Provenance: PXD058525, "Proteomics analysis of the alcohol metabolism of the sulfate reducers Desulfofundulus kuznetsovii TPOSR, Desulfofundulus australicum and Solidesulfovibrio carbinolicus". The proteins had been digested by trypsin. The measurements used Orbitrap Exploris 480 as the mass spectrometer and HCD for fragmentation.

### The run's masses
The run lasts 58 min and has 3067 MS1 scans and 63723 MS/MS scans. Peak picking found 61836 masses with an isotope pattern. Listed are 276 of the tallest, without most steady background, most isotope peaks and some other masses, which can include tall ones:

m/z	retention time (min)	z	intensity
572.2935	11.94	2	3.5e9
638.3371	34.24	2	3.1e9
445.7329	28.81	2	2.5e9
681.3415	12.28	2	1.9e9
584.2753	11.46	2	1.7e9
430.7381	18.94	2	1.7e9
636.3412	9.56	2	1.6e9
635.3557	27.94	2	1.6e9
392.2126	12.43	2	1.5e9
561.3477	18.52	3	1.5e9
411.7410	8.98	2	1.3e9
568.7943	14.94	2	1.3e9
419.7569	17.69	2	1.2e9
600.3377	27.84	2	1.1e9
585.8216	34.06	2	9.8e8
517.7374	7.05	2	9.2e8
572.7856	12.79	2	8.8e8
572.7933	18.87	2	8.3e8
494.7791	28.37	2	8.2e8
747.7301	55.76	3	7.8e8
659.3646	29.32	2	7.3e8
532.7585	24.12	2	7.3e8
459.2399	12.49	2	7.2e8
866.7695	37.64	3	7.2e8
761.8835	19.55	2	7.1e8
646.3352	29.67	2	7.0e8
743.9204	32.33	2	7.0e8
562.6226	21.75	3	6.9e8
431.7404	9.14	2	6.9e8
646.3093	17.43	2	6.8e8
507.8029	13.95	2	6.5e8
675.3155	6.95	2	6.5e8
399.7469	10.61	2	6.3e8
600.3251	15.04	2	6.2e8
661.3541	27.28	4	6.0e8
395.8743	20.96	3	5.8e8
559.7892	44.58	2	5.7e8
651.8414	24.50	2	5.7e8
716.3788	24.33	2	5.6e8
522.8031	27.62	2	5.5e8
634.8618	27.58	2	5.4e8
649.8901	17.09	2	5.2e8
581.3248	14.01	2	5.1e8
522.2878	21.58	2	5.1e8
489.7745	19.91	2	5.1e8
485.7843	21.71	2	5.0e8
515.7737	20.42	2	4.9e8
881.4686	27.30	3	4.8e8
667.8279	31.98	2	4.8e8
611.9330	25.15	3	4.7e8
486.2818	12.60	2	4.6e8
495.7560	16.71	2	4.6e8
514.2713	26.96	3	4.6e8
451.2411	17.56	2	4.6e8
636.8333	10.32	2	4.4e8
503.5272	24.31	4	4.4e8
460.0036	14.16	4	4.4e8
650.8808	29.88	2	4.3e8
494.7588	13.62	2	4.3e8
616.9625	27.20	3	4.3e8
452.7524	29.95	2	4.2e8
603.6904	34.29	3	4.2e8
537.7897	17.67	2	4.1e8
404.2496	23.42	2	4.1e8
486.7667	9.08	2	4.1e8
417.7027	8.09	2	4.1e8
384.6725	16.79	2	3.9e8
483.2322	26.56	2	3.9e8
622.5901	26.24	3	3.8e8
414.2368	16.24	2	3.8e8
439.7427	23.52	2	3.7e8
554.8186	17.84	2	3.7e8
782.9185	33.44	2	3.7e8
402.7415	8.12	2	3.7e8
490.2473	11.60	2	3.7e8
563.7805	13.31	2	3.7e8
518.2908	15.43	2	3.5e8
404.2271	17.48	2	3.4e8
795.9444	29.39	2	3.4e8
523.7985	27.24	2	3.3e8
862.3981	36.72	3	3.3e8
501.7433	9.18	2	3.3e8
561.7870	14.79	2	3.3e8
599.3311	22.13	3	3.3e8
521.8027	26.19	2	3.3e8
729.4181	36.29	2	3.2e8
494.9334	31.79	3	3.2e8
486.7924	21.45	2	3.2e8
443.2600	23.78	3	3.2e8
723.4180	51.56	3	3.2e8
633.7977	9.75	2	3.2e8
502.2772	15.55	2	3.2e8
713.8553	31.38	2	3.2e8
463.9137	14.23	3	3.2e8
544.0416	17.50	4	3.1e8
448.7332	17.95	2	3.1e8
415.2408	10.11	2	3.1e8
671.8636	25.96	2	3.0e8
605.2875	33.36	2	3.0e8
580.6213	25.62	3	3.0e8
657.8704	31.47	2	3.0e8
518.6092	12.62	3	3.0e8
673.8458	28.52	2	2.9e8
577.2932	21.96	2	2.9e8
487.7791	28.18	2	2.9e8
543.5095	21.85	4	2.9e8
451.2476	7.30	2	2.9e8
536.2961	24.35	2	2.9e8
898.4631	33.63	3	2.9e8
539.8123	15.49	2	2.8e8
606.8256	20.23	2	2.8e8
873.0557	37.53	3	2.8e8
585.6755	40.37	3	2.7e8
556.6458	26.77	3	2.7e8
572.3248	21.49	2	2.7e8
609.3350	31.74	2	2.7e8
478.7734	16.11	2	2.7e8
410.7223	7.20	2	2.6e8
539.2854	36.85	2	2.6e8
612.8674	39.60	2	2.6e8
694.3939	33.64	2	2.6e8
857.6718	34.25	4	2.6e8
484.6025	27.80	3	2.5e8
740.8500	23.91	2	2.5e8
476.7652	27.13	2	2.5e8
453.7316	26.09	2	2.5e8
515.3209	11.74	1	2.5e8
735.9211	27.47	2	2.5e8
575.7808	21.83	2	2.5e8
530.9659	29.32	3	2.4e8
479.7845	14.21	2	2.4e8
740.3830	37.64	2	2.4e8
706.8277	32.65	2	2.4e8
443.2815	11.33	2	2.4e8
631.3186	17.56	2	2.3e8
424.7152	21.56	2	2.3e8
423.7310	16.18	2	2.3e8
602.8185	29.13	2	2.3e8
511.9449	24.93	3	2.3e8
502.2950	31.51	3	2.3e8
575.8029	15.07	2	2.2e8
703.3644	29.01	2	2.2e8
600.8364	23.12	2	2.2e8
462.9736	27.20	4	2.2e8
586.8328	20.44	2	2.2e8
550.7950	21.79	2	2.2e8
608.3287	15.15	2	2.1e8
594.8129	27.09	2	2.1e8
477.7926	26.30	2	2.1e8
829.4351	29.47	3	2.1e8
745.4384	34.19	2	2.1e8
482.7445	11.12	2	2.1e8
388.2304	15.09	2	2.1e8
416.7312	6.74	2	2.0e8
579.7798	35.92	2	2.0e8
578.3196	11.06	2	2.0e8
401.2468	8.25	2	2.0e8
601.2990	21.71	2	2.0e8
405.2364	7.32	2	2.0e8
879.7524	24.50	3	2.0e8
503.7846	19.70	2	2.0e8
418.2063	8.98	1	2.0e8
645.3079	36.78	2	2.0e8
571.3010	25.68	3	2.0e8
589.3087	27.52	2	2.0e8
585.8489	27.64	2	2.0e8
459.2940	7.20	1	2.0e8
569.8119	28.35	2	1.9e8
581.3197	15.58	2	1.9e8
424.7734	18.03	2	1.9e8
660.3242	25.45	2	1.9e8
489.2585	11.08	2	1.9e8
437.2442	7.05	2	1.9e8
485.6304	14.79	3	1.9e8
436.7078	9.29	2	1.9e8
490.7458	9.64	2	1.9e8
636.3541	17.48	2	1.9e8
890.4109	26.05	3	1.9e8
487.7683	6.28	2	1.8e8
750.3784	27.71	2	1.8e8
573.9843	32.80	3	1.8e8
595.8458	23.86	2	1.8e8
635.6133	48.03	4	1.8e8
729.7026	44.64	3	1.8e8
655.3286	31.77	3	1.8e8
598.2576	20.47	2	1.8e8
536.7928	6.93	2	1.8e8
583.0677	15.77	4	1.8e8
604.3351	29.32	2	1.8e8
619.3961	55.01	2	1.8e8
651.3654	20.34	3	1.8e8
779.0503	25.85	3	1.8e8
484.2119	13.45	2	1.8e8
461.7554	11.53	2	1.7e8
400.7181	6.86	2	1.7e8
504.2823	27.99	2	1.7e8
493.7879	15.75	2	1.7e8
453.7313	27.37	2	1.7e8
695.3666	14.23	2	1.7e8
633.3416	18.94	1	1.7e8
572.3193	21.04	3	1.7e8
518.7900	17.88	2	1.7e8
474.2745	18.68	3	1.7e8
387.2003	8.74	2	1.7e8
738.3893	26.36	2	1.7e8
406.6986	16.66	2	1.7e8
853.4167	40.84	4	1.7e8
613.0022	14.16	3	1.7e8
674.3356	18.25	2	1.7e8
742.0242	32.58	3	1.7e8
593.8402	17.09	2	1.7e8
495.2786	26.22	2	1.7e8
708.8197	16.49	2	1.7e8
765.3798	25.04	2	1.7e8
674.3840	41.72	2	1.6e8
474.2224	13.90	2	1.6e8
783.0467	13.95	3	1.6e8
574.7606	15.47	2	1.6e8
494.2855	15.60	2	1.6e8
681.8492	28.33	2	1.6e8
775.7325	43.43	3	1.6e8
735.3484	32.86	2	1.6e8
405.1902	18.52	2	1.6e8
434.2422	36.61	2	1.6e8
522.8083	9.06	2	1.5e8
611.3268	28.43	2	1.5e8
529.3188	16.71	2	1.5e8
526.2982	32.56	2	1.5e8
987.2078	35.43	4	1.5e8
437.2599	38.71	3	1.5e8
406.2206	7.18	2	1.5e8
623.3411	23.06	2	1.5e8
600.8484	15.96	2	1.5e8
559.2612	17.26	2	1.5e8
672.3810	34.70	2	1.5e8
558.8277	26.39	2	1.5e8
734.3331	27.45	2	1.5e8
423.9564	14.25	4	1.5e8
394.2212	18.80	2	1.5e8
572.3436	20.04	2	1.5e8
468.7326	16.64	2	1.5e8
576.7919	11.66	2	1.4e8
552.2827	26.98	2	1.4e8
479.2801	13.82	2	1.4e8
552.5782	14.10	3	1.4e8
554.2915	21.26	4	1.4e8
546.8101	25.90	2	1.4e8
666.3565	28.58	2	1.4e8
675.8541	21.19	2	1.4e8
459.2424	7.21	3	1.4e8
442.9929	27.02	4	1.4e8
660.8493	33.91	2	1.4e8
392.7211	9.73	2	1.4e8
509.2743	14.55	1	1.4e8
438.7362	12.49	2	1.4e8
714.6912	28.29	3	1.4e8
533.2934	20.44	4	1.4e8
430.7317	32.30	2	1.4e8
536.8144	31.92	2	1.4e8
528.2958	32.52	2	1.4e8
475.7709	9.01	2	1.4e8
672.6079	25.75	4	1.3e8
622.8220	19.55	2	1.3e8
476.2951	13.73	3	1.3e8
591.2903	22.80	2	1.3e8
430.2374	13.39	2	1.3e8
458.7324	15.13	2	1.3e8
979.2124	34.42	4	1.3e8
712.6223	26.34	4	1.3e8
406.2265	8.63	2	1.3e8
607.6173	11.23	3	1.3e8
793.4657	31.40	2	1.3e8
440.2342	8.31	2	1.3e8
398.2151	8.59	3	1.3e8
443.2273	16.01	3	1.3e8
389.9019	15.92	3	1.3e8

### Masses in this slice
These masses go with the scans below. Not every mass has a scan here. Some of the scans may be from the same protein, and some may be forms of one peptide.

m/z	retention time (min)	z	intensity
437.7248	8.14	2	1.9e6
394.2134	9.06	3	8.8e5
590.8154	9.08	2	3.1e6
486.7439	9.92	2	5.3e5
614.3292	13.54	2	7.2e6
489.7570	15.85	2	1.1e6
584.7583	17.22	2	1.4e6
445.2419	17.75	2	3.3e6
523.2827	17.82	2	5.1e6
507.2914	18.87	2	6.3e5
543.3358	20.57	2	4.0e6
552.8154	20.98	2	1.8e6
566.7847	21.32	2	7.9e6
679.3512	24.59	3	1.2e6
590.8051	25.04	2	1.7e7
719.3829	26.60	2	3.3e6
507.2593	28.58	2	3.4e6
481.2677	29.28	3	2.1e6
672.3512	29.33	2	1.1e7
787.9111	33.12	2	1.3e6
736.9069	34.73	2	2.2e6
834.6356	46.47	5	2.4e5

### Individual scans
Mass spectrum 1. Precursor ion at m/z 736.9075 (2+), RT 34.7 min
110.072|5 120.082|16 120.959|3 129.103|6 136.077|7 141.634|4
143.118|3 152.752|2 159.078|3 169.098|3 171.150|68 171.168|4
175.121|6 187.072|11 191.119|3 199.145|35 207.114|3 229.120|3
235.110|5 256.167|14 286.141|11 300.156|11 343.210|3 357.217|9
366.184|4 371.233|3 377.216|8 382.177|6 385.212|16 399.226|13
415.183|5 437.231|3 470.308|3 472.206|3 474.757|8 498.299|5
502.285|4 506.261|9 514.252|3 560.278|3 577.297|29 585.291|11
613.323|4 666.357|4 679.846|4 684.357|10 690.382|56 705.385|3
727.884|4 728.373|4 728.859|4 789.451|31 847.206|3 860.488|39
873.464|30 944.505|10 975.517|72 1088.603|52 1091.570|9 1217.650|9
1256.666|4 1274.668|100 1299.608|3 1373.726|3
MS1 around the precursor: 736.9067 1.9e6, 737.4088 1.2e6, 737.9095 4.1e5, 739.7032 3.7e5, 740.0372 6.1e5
Best candidate: VVGELDAVLAETTR (0.99)
Ion assignments: 159.078 -> int GE-CO; 171.150 -> a2; 175.121 -> y1; 187.072 -> int GE; 199.145 -> b2; 229.120 -> int LD; 256.167 -> b3; 286.141 -> int VGE; 300.156 -> int GEL; 357.217 -> a4; 377.216 -> y3; 385.212 -> b4; 399.226 -> int VGEL; 415.183 -> int GELD; 498.299 -> b5; 506.261 -> y4; 577.297 -> y5; 613.323 -> b6; 684.357 -> b7; 690.382 -> y6; 789.451 -> y7; 860.488 -> y8; 975.517 -> y9; 1088.603 -> y10; 1217.650 -> y11; 1256.666 -> y12-H2O; 1274.668 -> y12; 1373.726 -> y13

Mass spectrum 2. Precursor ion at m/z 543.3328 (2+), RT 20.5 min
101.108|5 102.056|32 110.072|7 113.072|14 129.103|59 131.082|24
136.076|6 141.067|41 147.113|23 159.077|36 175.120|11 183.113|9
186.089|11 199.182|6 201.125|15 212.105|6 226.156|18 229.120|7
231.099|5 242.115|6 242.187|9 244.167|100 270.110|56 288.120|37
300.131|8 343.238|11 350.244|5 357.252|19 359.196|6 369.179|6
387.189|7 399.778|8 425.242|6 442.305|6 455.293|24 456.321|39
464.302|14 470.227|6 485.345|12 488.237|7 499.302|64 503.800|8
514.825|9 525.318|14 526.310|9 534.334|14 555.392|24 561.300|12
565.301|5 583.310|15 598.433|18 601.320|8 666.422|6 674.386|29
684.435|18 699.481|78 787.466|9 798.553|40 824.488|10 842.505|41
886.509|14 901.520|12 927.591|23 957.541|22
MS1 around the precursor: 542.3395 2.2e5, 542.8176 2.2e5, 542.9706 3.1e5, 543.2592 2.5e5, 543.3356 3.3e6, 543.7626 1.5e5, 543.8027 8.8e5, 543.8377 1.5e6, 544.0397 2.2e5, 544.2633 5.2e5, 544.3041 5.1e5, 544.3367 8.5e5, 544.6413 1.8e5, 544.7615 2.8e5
Best candidate: GTEVTLKIPK (0.99)
Ion assignments: 101.108 -> imm(K); 102.056 -> imm(E); 129.103 -> y1-H2O; 131.082 -> a2; 141.067 -> b2-H2O; 147.113 -> y1; 159.077 -> b2; 183.113 -> int VT-H2O; 201.125 -> int VT; 226.156 -> y2-H2O; 229.120 -> int EV; 231.099 -> int TE; 242.187 -> int LK; 244.167 -> y2; 270.110 -> b3-H2O; 288.120 -> b3; 343.238 -> int TLK; 350.244 -> y6++; 357.252 -> y3; 359.196 -> a4; 369.179 -> b4-H2O; 387.189 -> b4; 399.778 -> y7++; 442.305 -> int VTLK; 455.293 -> y8-H2O++; 456.321 -> int TLKI; 464.302 -> y8++; 470.227 -> b5-H2O; 485.345 -> y4; 488.237 -> b5; 514.825 -> y9++; 534.334 -> prec-H2O++; 583.310 -> b6-H2O; 598.433 -> y5; 601.320 -> b6; 699.481 -> y6; 798.553 -> y7; 824.488 -> b8-H2O; 842.505 -> b8; 927.591 -> y8
Likely interfering peptide: GQNIIEVTGR, 2+, precursor 543.80. Ions: 175.120 -> y1; 186.089 -> b2; 300.131 -> b3; 561.300 -> y5; 674.386 -> y6; 787.466 -> y7; 901.520 -> y8

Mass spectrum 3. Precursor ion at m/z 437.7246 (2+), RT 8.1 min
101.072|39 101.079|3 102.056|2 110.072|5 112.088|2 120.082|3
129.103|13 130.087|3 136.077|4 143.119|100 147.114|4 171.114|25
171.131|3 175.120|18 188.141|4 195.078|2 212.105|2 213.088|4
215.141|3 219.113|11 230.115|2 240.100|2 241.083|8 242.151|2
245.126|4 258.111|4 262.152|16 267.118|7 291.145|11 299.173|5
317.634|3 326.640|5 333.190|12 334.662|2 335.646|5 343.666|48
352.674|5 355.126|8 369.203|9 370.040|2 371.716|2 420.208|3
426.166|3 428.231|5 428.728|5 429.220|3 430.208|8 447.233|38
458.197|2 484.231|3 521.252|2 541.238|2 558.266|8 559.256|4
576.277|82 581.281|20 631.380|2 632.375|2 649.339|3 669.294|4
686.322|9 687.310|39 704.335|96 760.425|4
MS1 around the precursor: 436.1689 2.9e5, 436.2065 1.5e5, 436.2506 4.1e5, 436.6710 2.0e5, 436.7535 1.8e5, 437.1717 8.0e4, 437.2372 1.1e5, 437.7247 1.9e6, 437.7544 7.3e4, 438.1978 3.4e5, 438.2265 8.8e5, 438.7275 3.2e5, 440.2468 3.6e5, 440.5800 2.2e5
Best candidate: GLQENASR (0.99)
Ion assignments: 101.072 -> imm(Q); 102.056 -> imm(E); 112.088 -> imm(R-NH3); 143.119 -> a2; 171.114 -> b2; 175.120 -> y1; 230.115 -> int QE-CO; 240.100 -> int QE-H2O; 242.151 -> int LQ; 245.126 -> y2-NH3; 258.111 -> int QE; 262.152 -> y2; 299.173 -> b3; 333.190 -> y3; 343.666 -> y6-H2O++; 352.674 -> y6++; 429.220 -> y4-H2O; 430.208 -> y4-NH3; 447.233 -> y4; 558.266 -> y5-H2O; 576.277 -> y5; 686.322 -> y6-H2O; 687.310 -> y6-NH3; 704.335 -> y6

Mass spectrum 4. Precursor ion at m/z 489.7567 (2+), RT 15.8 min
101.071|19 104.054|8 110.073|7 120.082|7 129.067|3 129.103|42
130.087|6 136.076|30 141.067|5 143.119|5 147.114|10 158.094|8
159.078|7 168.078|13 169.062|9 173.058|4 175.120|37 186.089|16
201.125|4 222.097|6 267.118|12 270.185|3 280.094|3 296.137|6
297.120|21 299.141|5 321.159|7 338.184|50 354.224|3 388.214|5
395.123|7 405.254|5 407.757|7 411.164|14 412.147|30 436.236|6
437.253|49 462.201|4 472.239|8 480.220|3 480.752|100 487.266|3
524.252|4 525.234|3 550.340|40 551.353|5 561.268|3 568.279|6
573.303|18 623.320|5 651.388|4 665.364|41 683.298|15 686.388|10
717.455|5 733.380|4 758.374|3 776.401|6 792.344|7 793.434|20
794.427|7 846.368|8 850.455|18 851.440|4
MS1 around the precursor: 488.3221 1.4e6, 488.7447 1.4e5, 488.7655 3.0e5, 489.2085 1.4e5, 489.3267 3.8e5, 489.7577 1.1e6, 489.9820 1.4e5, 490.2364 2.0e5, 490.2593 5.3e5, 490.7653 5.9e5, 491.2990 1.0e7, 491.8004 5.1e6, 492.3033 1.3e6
Best candidate: QGQDLVYR (0.99)
Ion assignments: 101.071 -> a1; 136.076 -> imm(Y); 158.094 -> a2; 168.078 -> b2-H2O; 169.062 -> b2-NH3; 175.120 -> y1; 186.089 -> b2; 296.137 -> b3-H2O; 297.120 -> b3-NH3; 321.159 -> y2-NH3; 338.184 -> y2; 388.214 -> y6-H2O++; 411.164 -> b4-H2O; 412.147 -> b4-NH3; 437.253 -> y3; 480.752 -> prec-H2O++; 524.252 -> b5-H2O; 525.234 -> b5-NH3; 550.340 -> y4; 623.320 -> b6-H2O; 665.364 -> y5; 776.401 -> y6-NH3; 793.434 -> y6; 850.455 -> y7

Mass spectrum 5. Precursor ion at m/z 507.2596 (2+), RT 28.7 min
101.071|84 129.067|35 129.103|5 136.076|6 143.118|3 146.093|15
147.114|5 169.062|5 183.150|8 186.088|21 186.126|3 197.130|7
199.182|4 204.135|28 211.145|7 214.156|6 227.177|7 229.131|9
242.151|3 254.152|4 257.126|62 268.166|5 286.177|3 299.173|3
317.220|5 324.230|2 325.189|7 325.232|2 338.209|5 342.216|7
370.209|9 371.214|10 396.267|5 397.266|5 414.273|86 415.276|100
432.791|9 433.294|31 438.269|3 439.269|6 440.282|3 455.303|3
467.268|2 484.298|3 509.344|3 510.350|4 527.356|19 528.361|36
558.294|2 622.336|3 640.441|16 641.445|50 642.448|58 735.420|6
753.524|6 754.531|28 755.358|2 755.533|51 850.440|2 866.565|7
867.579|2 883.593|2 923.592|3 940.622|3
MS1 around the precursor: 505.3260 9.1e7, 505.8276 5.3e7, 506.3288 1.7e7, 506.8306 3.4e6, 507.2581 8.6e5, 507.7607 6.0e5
Best candidate: YDLNVSFR (0.90)
Ion assignments: 136.076 -> imm(Y); 622.336 -> y5; 735.420 -> y6; 850.440 -> y7

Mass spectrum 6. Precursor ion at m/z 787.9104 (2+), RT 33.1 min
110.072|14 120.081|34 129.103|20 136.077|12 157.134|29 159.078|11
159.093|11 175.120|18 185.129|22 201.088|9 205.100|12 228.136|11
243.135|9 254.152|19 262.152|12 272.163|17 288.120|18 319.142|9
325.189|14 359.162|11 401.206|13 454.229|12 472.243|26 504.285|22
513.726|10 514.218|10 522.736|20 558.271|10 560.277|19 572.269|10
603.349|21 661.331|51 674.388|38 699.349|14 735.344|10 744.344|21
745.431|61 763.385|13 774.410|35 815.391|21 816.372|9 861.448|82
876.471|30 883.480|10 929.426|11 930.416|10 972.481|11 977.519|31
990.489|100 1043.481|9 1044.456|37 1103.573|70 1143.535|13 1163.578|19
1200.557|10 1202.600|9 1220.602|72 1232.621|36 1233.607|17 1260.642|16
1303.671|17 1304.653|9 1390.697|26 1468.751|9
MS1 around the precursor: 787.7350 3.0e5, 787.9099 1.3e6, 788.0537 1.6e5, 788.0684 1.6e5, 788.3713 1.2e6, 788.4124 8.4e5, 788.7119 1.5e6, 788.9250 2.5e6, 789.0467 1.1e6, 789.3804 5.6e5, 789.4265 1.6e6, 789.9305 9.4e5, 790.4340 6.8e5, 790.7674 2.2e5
Best candidate: ALSAELESLTNEAAR (0.99)
Ion assignments: 157.134 -> a2; 175.120 -> y1; 185.129 -> b2; 201.088 -> int AE; 243.135 -> int EL; 254.152 -> b3-H2O; 272.163 -> b3; 288.120 -> int SAE; 325.189 -> b4-H2O; 401.206 -> int LSAE; 454.229 -> b5-H2O; 472.243 -> b5; 560.277 -> y5; 661.331 -> y6; 774.410 -> y7; 861.448 -> y8; 972.481 -> y9-H2O; 990.489 -> y9; 1103.573 -> y10; 1232.621 -> y11; 1303.671 -> y12; 1390.697 -> y13
Likely interfering peptide: TGRNEWANNVGGETMAAVIESR, 3+, precursor 788.05. Ions: 159.078 -> b2; 262.152 -> y2; 558.271 -> b5; 603.349 -> y5; 674.388 -> y6; 744.344 -> b6; 876.471 -> y8; 929.426 -> b8; 977.519 -> y9; 1163.578 -> y11; 1220.602 -> y12

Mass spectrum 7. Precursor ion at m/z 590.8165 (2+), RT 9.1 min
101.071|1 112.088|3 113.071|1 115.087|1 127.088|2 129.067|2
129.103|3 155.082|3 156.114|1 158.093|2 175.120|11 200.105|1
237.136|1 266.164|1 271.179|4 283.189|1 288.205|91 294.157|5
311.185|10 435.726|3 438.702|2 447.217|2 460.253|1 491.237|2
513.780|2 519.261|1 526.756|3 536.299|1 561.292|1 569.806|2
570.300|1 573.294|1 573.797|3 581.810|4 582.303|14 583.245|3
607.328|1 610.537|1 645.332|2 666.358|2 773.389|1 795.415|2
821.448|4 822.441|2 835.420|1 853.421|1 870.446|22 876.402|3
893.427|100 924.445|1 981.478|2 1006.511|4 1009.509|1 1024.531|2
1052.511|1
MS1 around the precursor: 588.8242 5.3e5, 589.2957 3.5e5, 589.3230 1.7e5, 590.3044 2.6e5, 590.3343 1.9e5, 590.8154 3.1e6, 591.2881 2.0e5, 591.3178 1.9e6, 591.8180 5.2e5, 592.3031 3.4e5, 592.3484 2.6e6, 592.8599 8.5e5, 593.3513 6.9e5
Best candidate: GPRPQAGNDLR (0.99)
Ion assignments: 101.071 -> imm(Q); 112.088 -> imm(R-NH3); 127.088 -> a2; 129.067 -> int AG; 155.082 -> b2; 158.093 -> y1-NH3; 175.120 -> y1; 200.105 -> int QA; 271.179 -> y2-NH3; 283.189 -> a3; 288.205 -> y2; 294.157 -> b3-NH3; 311.185 -> b3; 435.726 -> y8++; 438.702 -> b9-NH3++; 447.217 -> b9++; 513.780 -> y9++; 536.299 -> b5; 581.810 -> prec-H2O++; 582.303 -> prec-NH3++; 607.328 -> b6; 645.332 -> y6; 773.389 -> y7; 853.421 -> y8-NH3; 870.446 -> y8; 876.402 -> b9-NH3; 893.427 -> b9; 1006.511 -> b10; 1009.509 -> y9-NH3

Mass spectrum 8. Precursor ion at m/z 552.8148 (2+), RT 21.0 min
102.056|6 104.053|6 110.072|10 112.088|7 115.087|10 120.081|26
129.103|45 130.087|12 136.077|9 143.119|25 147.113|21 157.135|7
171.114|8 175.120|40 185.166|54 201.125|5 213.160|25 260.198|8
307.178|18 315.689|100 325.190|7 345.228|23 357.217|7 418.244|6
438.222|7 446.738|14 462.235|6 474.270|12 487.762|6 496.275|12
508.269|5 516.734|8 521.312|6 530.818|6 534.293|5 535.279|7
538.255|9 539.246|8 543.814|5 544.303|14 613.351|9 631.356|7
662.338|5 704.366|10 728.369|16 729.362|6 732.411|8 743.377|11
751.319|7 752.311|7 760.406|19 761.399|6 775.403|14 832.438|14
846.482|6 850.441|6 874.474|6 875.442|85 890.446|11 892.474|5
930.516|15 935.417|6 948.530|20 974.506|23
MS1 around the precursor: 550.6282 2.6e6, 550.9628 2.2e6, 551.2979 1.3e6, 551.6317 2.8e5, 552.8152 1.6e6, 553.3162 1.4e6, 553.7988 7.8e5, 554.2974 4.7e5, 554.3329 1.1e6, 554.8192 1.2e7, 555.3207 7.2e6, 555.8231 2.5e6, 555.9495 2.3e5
Best candidate: IVFDREIGR (0.99)
Ion assignments: 102.056 -> imm(E); 112.088 -> imm(R-NH3); 120.081 -> imm(F); 143.119 -> int IG-CO; 171.114 -> int IG; 175.120 -> y1; 185.166 -> a2; 213.160 -> b2; 307.178 -> b5-H2O++; 315.689 -> y5++; 345.228 -> y3; 438.222 -> y7-NH3++; 446.738 -> y7++; 474.270 -> y4; 487.762 -> y8-NH3++; 496.275 -> y8++; 543.814 -> prec-H2O++; 544.303 -> prec-NH3++; 613.351 -> b5-H2O; 631.356 -> b5; 728.369 -> y6-NH3; 732.411 -> a6; 743.377 -> b6-NH3; 760.406 -> b6; 874.474 -> y7-H2O; 875.442 -> y7-NH3; 892.474 -> y7; 930.516 -> b8; 974.506 -> y8-NH3

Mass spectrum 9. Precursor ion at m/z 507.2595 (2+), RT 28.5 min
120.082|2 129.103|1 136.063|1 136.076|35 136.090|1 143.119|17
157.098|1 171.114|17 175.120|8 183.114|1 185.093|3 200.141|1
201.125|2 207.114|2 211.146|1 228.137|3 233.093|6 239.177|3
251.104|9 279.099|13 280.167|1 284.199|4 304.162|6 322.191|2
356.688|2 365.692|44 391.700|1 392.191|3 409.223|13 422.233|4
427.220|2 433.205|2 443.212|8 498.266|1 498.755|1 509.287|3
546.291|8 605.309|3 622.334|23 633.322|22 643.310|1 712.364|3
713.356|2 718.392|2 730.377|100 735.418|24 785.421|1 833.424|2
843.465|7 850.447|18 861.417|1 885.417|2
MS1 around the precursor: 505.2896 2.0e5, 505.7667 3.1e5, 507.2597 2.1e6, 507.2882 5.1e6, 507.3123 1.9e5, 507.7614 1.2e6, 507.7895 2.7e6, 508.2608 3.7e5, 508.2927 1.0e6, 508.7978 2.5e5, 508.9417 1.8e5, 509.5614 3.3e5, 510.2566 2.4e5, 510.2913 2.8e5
The same precursor as scan 5 and at about the same time. Recurring here: that scan's y5, y6 and y7.
Best candidate: YDLNVSFR (0.99)
Ion assignments: 120.082 -> imm(F); 136.076 -> imm(Y); 175.120 -> y1; 251.104 -> a2; 279.099 -> b2; 322.191 -> y2; 392.191 -> y3-NH3; 409.223 -> y3; 605.309 -> y5-NH3; 622.334 -> y5; 718.392 -> y6-NH3; 735.418 -> y6; 833.424 -> y7-NH3; 850.447 -> y7

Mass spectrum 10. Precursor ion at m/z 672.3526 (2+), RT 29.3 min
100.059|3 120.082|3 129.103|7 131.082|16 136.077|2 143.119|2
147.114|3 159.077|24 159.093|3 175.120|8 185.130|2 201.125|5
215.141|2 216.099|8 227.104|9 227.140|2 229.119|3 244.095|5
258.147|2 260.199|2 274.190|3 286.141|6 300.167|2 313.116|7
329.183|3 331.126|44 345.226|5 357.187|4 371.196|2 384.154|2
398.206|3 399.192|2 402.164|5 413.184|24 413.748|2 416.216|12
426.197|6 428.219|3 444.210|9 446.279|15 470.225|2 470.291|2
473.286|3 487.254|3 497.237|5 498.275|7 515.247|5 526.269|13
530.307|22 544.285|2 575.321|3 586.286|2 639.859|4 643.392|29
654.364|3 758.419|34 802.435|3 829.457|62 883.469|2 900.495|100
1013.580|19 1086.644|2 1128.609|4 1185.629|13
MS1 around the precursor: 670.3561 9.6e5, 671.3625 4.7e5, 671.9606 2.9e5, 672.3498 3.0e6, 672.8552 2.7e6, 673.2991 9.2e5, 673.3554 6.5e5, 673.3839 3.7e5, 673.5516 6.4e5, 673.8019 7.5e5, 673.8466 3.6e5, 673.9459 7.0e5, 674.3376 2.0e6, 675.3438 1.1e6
Best candidate: SAGDIAADLGQAVR (0.99)
Ion assignments: 131.082 -> a2; 159.077 -> b2; 175.120 -> y1; 185.130 -> int IA; 201.125 -> int DI-CO; 216.099 -> b3; 229.119 -> int DI; 244.095 -> int AGD; 274.190 -> y2; 286.141 -> int GDI; 313.116 -> b4-H2O; 331.126 -> b4; 345.226 -> y3; 371.196 -> y7-NH3++; 416.216 -> a5; 426.197 -> b5-H2O; 444.210 -> b5; 473.286 -> y4; 487.254 -> a6; 497.237 -> b6-H2O; 515.247 -> b6; 530.307 -> y5; 586.286 -> b7; 643.392 -> y6; 758.419 -> y7; 829.457 -> y8; 883.469 -> y9-NH3; 900.495 -> y9; 1013.580 -> y10; 1128.609 -> y11; 1185.629 -> y12

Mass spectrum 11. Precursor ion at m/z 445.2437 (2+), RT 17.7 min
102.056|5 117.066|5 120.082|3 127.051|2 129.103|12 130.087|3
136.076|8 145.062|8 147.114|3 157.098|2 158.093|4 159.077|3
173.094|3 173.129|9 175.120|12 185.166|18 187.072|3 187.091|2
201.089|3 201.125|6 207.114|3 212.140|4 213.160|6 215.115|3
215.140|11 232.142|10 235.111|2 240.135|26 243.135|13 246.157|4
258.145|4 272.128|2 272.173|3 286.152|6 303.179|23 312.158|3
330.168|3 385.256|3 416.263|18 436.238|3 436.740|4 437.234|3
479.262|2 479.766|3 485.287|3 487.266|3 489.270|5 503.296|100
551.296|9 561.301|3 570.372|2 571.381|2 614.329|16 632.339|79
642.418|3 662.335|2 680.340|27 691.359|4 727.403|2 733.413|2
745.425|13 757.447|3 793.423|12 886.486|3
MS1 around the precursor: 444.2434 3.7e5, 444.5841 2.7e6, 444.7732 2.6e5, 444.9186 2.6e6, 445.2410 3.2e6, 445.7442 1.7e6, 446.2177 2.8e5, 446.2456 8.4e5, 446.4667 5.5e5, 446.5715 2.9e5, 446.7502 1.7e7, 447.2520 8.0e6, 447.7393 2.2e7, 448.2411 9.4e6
Best candidate: GSLESIAGR (0.99)
Ion assignments: 102.056 -> imm(E); 117.066 -> a2; 127.051 -> b2-H2O; 145.062 -> b2; 158.093 -> y1-NH3; 173.129 -> int SL-CO; 175.120 -> y1; 201.125 -> int SL; 215.115 -> y2-NH3; 215.140 -> int LE-CO; 232.142 -> y2; 240.135 -> b3-H2O; 243.135 -> int LE; 258.145 -> b3; 286.152 -> y3-NH3; 303.179 -> y3; 312.158 -> int SLE-H2O; 330.168 -> int SLE; 416.263 -> y4; 436.238 -> prec-H2O++; 485.287 -> y5-H2O; 503.296 -> y5; 614.329 -> y6-H2O; 632.339 -> y6; 745.425 -> y7

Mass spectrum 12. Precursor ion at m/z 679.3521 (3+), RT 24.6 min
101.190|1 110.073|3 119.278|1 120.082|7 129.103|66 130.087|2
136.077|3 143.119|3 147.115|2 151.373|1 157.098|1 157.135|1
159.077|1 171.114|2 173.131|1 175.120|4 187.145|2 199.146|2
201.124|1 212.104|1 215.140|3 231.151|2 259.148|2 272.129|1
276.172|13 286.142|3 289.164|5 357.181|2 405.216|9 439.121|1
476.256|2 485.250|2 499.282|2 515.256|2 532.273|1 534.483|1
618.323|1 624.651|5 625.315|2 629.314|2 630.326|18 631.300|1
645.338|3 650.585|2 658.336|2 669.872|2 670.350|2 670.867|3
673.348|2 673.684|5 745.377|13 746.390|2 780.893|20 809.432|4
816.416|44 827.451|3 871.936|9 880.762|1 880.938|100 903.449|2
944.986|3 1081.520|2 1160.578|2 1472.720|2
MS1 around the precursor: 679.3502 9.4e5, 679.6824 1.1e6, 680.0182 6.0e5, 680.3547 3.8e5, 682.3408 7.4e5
Best candidate: FKEAAEAYEVLRNPENR (0.99)
Ion assignments: 120.082 -> imm(F); 136.077 -> imm(Y); 175.120 -> y1; 212.104 -> int NP; 259.148 -> b2-NH3; 276.172 -> b2; 289.164 -> y2; 405.216 -> b3; 476.256 -> b4; 499.282 -> y8++; 515.256 -> y4; 630.326 -> y16+++; 645.338 -> y10++; 673.348 -> prec-H2O+++; 745.377 -> y12++; 780.893 -> y13++; 816.416 -> y14++; 871.936 -> y15-H2O++; 880.938 -> y15++; 944.986 -> y16++; 1472.720 -> y12-NH3

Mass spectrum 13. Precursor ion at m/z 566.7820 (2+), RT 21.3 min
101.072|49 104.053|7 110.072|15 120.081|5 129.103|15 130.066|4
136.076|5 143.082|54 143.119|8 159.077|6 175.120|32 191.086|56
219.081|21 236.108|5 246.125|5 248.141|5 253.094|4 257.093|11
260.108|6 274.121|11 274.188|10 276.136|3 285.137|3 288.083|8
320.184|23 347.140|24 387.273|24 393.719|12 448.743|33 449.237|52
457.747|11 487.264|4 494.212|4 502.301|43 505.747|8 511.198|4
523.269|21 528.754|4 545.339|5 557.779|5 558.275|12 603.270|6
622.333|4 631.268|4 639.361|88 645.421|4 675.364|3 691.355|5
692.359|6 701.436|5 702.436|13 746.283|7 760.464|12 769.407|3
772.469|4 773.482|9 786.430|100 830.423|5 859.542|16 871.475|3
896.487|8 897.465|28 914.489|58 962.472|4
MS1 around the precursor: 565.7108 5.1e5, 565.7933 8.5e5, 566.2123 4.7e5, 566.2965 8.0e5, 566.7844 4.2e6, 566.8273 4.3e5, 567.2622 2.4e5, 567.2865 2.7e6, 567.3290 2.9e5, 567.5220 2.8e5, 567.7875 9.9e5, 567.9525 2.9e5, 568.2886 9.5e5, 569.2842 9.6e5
Best candidate: SMQFHDIVR (0.90)
Ion assignments: 101.072 -> imm(Q); 104.053 -> imm(M); 110.072 -> imm(H); 120.081 -> imm(F); 175.120 -> y1; 191.086 -> a2; 219.081 -> b2; 248.141 -> int QF-CO; 253.094 -> int HD; 260.108 -> int MQ; 274.188 -> y2; 276.136 -> int QF; 285.137 -> int FH; 320.184 -> y5++; 347.140 -> b3; 387.273 -> y3; 393.719 -> y6++; 448.743 -> y7-H2O++; 449.237 -> y7-NH3++; 457.747 -> y7++; 494.212 -> b4; 502.301 -> y4; 523.269 -> y8++; 557.779 -> prec-H2O++; 558.275 -> prec-NH3++; 603.270 -> a5; 622.333 -> y5-NH3; 631.268 -> b5; 639.361 -> y5; 769.407 -> y6-NH3; 786.430 -> y6; 896.487 -> y7-H2O; 897.465 -> y7-NH3; 914.489 -> y7
Likely interfering peptide: DGDAAGVSIAVR, 2+, precursor 565.79. Ions: 288.083 -> b3; 545.339 -> y5; 701.436 -> y7; 772.469 -> y8

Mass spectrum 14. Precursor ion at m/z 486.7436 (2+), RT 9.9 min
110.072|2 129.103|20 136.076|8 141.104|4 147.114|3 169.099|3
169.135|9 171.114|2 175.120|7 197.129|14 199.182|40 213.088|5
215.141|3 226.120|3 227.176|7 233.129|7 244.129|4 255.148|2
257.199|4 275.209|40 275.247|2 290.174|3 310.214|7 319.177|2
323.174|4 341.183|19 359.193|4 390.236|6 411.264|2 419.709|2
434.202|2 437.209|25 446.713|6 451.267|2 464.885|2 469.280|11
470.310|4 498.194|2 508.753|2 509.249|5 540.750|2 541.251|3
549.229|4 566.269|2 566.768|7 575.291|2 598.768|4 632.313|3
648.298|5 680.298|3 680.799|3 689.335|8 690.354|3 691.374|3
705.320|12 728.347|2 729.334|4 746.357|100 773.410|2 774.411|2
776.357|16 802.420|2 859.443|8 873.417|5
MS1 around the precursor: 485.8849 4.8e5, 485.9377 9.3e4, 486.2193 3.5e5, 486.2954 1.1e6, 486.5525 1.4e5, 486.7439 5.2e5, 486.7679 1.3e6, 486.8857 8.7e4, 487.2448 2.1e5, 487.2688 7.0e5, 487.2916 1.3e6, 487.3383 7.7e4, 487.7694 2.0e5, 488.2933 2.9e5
Best candidate: VPAGVDDGSR (0.99)
Ion assignments: 169.135 -> a2; 175.120 -> y1; 197.129 -> b2; 226.120 -> int PAG; 319.177 -> y3; 434.202 -> y4; 437.209 -> y9++; 549.229 -> y5; 648.298 -> y6; 705.320 -> y7; 776.357 -> y8; 873.417 -> y9

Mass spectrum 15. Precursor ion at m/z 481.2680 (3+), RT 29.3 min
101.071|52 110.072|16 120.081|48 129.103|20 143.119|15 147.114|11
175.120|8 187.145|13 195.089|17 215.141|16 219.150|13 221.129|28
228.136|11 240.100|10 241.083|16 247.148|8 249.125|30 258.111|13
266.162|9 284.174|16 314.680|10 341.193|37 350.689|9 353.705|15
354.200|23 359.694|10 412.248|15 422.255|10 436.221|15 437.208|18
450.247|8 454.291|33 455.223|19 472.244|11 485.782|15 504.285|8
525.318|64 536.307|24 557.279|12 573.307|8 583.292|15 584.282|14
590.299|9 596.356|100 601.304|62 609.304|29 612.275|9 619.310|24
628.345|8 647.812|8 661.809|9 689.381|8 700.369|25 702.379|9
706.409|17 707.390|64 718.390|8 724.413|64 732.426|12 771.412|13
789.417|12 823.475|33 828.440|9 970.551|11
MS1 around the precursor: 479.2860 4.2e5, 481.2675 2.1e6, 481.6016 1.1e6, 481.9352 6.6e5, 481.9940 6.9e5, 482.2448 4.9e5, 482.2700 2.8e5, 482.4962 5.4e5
Best candidate: QEITFVQAALGHK (0.99)
Ion assignments: 101.071 -> a1; 110.072 -> imm(H); 120.081 -> imm(F); 129.103 -> y1-H2O; 147.114 -> y1; 187.145 -> int IT-CO; 195.089 -> int GH; 215.141 -> int IT; 219.150 -> int FV-CO; 221.129 -> int TF-CO; 228.136 -> int VQ; 240.100 -> b2-H2O; 241.083 -> b2-NH3; 247.148 -> int FV; 249.125 -> int TF; 258.111 -> b2; 266.162 -> y2-H2O; 284.174 -> y2; 341.193 -> y3; 354.200 -> y7-NH3++; 412.248 -> y8++; 455.223 -> b4-NH3; 472.244 -> b4; 485.782 -> y9++; 525.318 -> y5; 536.307 -> y10++; 596.356 -> y6; 601.304 -> b5-H2O; 619.310 -> b5; 700.369 -> b6-H2O; 707.390 -> y7-NH3; 718.390 -> b6; 724.413 -> y7; 823.475 -> y8; 828.440 -> b7-H2O; 970.551 -> y9

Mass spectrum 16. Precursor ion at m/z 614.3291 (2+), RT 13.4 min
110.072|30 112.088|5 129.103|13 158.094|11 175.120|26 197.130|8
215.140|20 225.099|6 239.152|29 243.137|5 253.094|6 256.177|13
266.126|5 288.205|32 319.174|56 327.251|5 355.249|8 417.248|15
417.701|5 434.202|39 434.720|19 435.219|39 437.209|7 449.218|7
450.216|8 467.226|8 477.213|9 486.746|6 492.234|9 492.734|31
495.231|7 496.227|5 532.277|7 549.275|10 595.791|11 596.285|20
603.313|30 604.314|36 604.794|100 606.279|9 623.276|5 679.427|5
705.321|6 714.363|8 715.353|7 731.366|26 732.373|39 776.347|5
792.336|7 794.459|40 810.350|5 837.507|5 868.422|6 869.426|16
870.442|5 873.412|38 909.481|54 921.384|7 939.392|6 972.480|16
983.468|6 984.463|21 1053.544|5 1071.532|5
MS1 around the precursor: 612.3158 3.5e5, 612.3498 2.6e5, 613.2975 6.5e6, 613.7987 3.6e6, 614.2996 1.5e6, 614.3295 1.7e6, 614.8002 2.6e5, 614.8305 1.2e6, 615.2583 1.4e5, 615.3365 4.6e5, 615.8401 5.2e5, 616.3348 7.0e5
Relative to scan 14, this peptide measures about 255.17 Da heavier. The peaks in common include that scan's y1, y3, y4, y7, y8, y9 and y9++.
Best candidate: VRVPAGVDDGSR (0.99)
Ion assignments: 112.088 -> imm(R-NH3); 158.094 -> y1-NH3; 175.120 -> y1; 239.152 -> b2-NH3; 256.177 -> b2; 319.174 -> y3; 327.251 -> a3; 355.249 -> b3; 434.202 -> y4; 437.209 -> y9++; 486.746 -> y10++; 679.427 -> b7; 705.321 -> y7; 776.347 -> y8; 794.459 -> b8; 873.412 -> y9; 909.481 -> b9; 972.480 -> y10; 1053.544 -> b11

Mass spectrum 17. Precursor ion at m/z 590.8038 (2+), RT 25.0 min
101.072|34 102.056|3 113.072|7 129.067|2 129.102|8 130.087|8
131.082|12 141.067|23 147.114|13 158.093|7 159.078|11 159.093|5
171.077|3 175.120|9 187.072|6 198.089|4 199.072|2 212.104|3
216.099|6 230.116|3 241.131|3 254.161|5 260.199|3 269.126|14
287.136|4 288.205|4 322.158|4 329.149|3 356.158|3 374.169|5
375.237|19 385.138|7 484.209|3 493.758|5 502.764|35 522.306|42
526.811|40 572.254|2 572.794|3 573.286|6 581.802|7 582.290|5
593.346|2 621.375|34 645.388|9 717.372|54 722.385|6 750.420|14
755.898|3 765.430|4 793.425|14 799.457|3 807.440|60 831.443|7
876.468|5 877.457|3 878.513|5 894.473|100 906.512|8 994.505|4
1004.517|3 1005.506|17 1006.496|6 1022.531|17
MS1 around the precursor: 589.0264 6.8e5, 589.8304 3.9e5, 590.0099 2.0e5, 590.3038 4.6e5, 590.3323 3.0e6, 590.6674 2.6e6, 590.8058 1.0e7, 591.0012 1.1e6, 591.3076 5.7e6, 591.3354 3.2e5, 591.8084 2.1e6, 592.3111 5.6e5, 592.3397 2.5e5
Best candidate: GTQSGEVFSLR (0.99)
Ion assignments: 101.072 -> imm(Q); 102.056 -> imm(E); 131.082 -> a2; 141.067 -> b2-H2O; 158.093 -> y1-NH3; 159.078 -> b2; 175.120 -> y1; 187.072 -> int GE; 198.089 -> int QS-H2O; 212.104 -> int TQ-H2O; 216.099 -> int QS; 230.116 -> int TQ; 269.126 -> b3-H2O; 287.136 -> b3; 288.205 -> y2; 356.158 -> b4-H2O; 374.169 -> b4; 375.237 -> y3; 502.764 -> y9-H2O++; 522.306 -> y4; 581.802 -> prec-H2O++; 582.290 -> prec-NH3++; 621.375 -> y5; 750.420 -> y6; 807.440 -> y7; 876.468 -> y8-H2O; 894.473 -> y8; 1004.517 -> y9-H2O; 1005.506 -> y9-NH3; 1006.496 -> b10; 1022.531 -> y9

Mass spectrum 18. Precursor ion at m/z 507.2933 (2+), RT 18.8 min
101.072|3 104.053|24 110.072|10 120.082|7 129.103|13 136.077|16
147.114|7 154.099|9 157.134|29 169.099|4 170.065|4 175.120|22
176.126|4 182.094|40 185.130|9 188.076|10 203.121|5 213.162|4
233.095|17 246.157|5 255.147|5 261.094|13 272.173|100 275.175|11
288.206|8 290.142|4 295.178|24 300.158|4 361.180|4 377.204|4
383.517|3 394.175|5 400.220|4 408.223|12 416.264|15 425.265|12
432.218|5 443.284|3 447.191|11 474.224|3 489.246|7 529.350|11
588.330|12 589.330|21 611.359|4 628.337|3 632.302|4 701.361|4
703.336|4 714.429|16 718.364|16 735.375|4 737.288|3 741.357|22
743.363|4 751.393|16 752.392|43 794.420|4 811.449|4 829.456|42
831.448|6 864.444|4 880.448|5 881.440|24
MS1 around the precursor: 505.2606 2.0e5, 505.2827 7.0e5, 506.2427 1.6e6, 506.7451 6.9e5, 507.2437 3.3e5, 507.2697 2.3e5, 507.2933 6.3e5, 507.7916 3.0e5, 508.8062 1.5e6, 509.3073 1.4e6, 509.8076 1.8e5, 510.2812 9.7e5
Best candidate: ALDGQIAVAR (0.99)
Ion assignments: 101.072 -> imm(Q); 157.134 -> a2; 175.120 -> y1; 185.130 -> b2; 246.157 -> y2; 300.158 -> b3; 416.264 -> y4; 529.350 -> y5; 714.429 -> y7; 811.449 -> y8-H2O; 829.456 -> y8

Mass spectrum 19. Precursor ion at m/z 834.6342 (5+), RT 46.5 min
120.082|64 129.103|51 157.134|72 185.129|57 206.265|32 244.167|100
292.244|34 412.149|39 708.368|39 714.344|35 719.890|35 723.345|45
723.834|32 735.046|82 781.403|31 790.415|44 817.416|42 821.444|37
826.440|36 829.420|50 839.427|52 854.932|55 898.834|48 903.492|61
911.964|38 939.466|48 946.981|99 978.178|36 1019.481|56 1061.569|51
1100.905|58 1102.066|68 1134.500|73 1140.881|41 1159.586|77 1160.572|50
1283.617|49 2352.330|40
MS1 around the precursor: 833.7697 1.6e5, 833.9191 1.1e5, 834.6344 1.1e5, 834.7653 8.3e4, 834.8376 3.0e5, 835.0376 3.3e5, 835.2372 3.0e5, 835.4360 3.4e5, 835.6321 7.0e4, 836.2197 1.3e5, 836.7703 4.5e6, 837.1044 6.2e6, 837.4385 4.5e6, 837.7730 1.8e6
Best candidate: QGQDLVYRQEITFVQAALGHKIEVPTLDGDETMEIPK (0.60); else something else (0.40)
Ion assignments: 120.082 -> imm(F); 129.103 -> y1-H2O; 244.167 -> y2; 412.149 -> b4-NH3; 714.344 -> y13-H2O++; 723.345 -> y13++; 829.420 -> y7-H2O; 839.427 -> b14++; 1019.481 -> y9; 1134.500 -> y10

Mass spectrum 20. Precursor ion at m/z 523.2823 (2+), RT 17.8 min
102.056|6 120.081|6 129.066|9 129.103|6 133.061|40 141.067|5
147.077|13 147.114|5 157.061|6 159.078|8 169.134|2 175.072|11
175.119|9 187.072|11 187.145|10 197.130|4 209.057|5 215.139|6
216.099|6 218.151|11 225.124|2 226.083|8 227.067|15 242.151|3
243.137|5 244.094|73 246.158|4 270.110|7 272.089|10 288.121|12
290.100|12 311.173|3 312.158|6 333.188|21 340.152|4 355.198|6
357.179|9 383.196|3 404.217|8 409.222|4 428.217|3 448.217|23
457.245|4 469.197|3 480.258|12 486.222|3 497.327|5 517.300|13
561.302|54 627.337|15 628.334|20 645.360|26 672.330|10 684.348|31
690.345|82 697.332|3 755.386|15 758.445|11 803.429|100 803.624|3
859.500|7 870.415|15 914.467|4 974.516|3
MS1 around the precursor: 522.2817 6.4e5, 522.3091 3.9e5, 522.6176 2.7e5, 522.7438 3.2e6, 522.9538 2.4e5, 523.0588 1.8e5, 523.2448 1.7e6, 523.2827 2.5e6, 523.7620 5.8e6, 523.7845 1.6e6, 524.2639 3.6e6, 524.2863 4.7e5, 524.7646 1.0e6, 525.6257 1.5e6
Best candidate: ADTIQLADAK (0.99)
Ion assignments: 129.103 -> y1-H2O; 147.114 -> y1; 159.078 -> a2; 187.072 -> b2; 218.151 -> y2; 270.110 -> b3-H2O; 288.121 -> b3; 383.196 -> b4-H2O; 404.217 -> y4; 517.300 -> y5; 628.334 -> y6-NH3; 645.360 -> y6; 758.445 -> y7; 859.500 -> y8; 974.516 -> y9

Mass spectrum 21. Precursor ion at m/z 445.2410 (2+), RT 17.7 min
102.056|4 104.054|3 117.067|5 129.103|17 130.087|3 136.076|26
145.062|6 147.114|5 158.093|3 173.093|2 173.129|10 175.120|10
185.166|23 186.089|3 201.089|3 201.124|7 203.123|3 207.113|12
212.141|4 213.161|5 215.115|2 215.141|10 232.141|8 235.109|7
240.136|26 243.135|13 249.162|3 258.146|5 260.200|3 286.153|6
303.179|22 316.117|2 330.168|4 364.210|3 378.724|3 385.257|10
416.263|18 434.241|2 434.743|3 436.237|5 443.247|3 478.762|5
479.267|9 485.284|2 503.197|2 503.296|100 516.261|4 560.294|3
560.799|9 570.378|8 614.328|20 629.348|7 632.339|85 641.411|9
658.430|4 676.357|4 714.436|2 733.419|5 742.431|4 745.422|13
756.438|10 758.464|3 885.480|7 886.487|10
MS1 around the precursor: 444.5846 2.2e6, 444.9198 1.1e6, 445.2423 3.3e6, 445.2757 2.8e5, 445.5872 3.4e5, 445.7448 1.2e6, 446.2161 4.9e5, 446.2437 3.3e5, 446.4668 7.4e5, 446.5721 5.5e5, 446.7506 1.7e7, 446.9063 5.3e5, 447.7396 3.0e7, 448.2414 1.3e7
The same precursor as scan 11 and at about the same time. The peaks in common include that scan's b3, y1, y2, y3, y4, y5, y6 and y7.
Best candidate: GSLESIAGR (0.99)
Ion assignments: 102.056 -> imm(E); 117.067 -> a2; 145.062 -> b2; 158.093 -> y1-NH3; 173.129 -> int SL-CO; 175.120 -> y1; 201.124 -> int SL; 215.115 -> y2-NH3; 215.141 -> int LE-CO; 232.141 -> y2; 240.136 -> b3-H2O; 243.135 -> int LE; 258.146 -> b3; 286.153 -> y3-NH3; 303.179 -> y3; 330.168 -> int SLE; 364.210 -> y7-H2O++; 416.263 -> y4; 436.237 -> prec-H2O++; 485.284 -> y5-H2O; 503.296 -> y5; 614.328 -> y6-H2O; 632.339 -> y6; 745.422 -> y7
Likely interfering peptide: VLYAEDAGKPLR, 3+, precursor 444.58. Ions: 213.161 -> b2; 385.257 -> y3; 570.378 -> y5; 641.411 -> y6; 756.438 -> y7; 885.480 -> y8

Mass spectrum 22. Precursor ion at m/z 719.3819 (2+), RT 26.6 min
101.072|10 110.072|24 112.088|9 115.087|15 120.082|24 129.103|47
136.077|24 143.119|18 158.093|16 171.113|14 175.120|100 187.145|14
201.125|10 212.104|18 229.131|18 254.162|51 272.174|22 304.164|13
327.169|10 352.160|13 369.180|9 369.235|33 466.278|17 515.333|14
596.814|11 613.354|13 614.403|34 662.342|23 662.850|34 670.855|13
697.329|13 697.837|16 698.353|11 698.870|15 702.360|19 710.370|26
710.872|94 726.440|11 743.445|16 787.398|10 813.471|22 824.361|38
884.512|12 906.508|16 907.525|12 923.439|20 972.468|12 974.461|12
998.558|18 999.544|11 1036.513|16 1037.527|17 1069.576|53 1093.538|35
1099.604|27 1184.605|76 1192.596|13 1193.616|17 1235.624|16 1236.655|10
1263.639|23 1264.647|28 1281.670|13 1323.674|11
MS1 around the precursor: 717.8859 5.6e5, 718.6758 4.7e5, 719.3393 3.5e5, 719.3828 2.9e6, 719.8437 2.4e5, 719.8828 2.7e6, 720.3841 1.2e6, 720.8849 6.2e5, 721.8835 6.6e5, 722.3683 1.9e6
Best candidate: PRDYYEVLGVAR (0.99)
Ion assignments: 112.088 -> imm(R-NH3); 136.077 -> imm(Y); 143.119 -> int LG-CO; 158.093 -> y1-NH3; 171.113 -> int LG; 175.120 -> y1; 229.131 -> y2-NH3; 254.162 -> b2; 352.160 -> b3-NH3; 515.333 -> y5; 596.814 -> b10++; 614.403 -> y6; 662.342 -> y11-NH3++; 670.855 -> y11++; 710.370 -> prec-H2O++; 710.872 -> prec-NH3++; 743.445 -> y7; 824.361 -> b6; 906.508 -> y8; 923.439 -> b7; 1036.513 -> b8; 1069.576 -> y9; 1093.538 -> b9; 1184.605 -> y10; 1192.596 -> b10; 1263.639 -> b11; 1264.647 -> b11 13C; 1323.674 -> y11-NH3

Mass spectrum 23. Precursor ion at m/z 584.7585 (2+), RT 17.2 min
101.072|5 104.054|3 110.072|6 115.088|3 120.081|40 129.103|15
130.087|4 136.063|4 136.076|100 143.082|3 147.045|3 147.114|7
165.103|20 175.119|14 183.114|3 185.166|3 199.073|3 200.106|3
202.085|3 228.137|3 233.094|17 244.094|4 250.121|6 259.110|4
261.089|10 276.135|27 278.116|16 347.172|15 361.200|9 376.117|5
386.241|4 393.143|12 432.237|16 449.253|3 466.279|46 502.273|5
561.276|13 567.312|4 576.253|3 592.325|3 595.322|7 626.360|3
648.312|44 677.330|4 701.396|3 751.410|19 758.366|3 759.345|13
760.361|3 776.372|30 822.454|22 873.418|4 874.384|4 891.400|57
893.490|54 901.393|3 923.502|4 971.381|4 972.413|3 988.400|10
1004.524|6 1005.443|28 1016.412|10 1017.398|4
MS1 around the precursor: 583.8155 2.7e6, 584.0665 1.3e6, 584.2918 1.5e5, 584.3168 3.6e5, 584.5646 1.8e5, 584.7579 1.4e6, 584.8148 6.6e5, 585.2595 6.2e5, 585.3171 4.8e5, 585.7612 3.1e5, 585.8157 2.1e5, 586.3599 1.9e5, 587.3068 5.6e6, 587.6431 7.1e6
Best candidate: YNDQSEAWR (0.99)
Ion assignments: 101.072 -> imm(Q); 136.076 -> imm(Y); 175.119 -> y1; 244.094 -> int DQ; 250.121 -> a2; 261.089 -> b2-NH3; 278.116 -> b2; 361.200 -> y2; 376.117 -> b3-NH3; 393.143 -> b3; 432.237 -> y3; 561.276 -> y4; 648.312 -> y5; 758.366 -> y6-H2O; 759.345 -> y6-NH3; 776.372 -> y6; 891.400 -> y7; 1005.443 -> y8
Likely interfering peptide: FQAAGVEPPPR, 2+, precursor 584.81. Ions: 276.135 -> b2; 347.172 -> b3; 466.279 -> y4; 595.322 -> y5; 751.410 -> y7; 822.454 -> y8; 893.490 -> y9

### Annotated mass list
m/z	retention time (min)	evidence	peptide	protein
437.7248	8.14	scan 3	GLQENASR	Chemotaxis protein (A0A4P6HKU2)
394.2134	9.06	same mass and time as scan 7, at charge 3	GPRPQAGNDLR	dnaJ
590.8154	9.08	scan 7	GPRPQAGNDLR	dnaJ
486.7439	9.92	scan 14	VPAGVDDGSR	dnaJ
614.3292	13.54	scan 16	VRVPAGVDDGSR	dnaJ
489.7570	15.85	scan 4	QGQDLVYR	dnaJ
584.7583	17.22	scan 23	YNDQSEAWR	Chemotaxis protein (A0A4P6HKU2)
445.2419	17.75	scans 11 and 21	GSLESIAGR	Chemotaxis protein (A0A4P6HKU2)
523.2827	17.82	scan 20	ADTIQLADAK	Chemotaxis protein (A0A4P6HKU2)
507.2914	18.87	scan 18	ALDGQIAVAR	Chemotaxis protein (A0A4P6HKU2)
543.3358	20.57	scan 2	GTEVTLKIPK	dnaJ
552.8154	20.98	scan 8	IVFDREIGR	Chemotaxis protein (A0A4P6HKU2)
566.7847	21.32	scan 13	SMQFHDIVR	Chemotaxis protein (A0A4P6HKU2)
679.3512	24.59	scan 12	FKEAAEAYEVLRNPENR	dnaJ
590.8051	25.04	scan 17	GTQSGEVFSLR	dnaJ
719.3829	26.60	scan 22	PRDYYEVLGVAR	dnaJ
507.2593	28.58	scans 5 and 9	YDLNVSFR	dnaJ
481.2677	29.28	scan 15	QEITFVQAALGHK	dnaJ
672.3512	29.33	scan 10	SAGDIAADLGQAVR	Chemotaxis protein (A0A4P6HKU2)
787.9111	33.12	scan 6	ALSAELESLTNEAAR	Chemotaxis protein (A0A4P6HKU2)
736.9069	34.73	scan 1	VVGELDAVLAETTR	Chemotaxis protein (A0A4P6HKU2)
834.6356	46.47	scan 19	QGQDLVYRQEITFVQAALGHKIEVPTLDGDETMEIPK (uncertain)	dnaJ, if the peptide is right

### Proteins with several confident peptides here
- Scans 1, 3, 6, 8, 10, 11, 13, 18, 20, 21 and 23: 10 peptides of Chemotaxis protein (C3Y92_11460, A0A4P6HKU2, Solidesulfovibrio carbinolicus). These scans cover residues 2-11, 78-92, 228-250, 314-322, 450-480, 510-518 and 526-535 of its 603 residues.
- Scans 2, 4, 5, 7, 9, 12, 14, 15, 16, 17 and 22: 10 peptides of Chaperone protein DnaJ (dnaJ, A0A4P6HJZ5, Solidesulfovibrio carbinolicus). These scans cover residues 2-13, 46-62, 108-126, 131-140, 214-225, 259-279 and 296-306 of its 369 residues. Scan 19 may belong here too.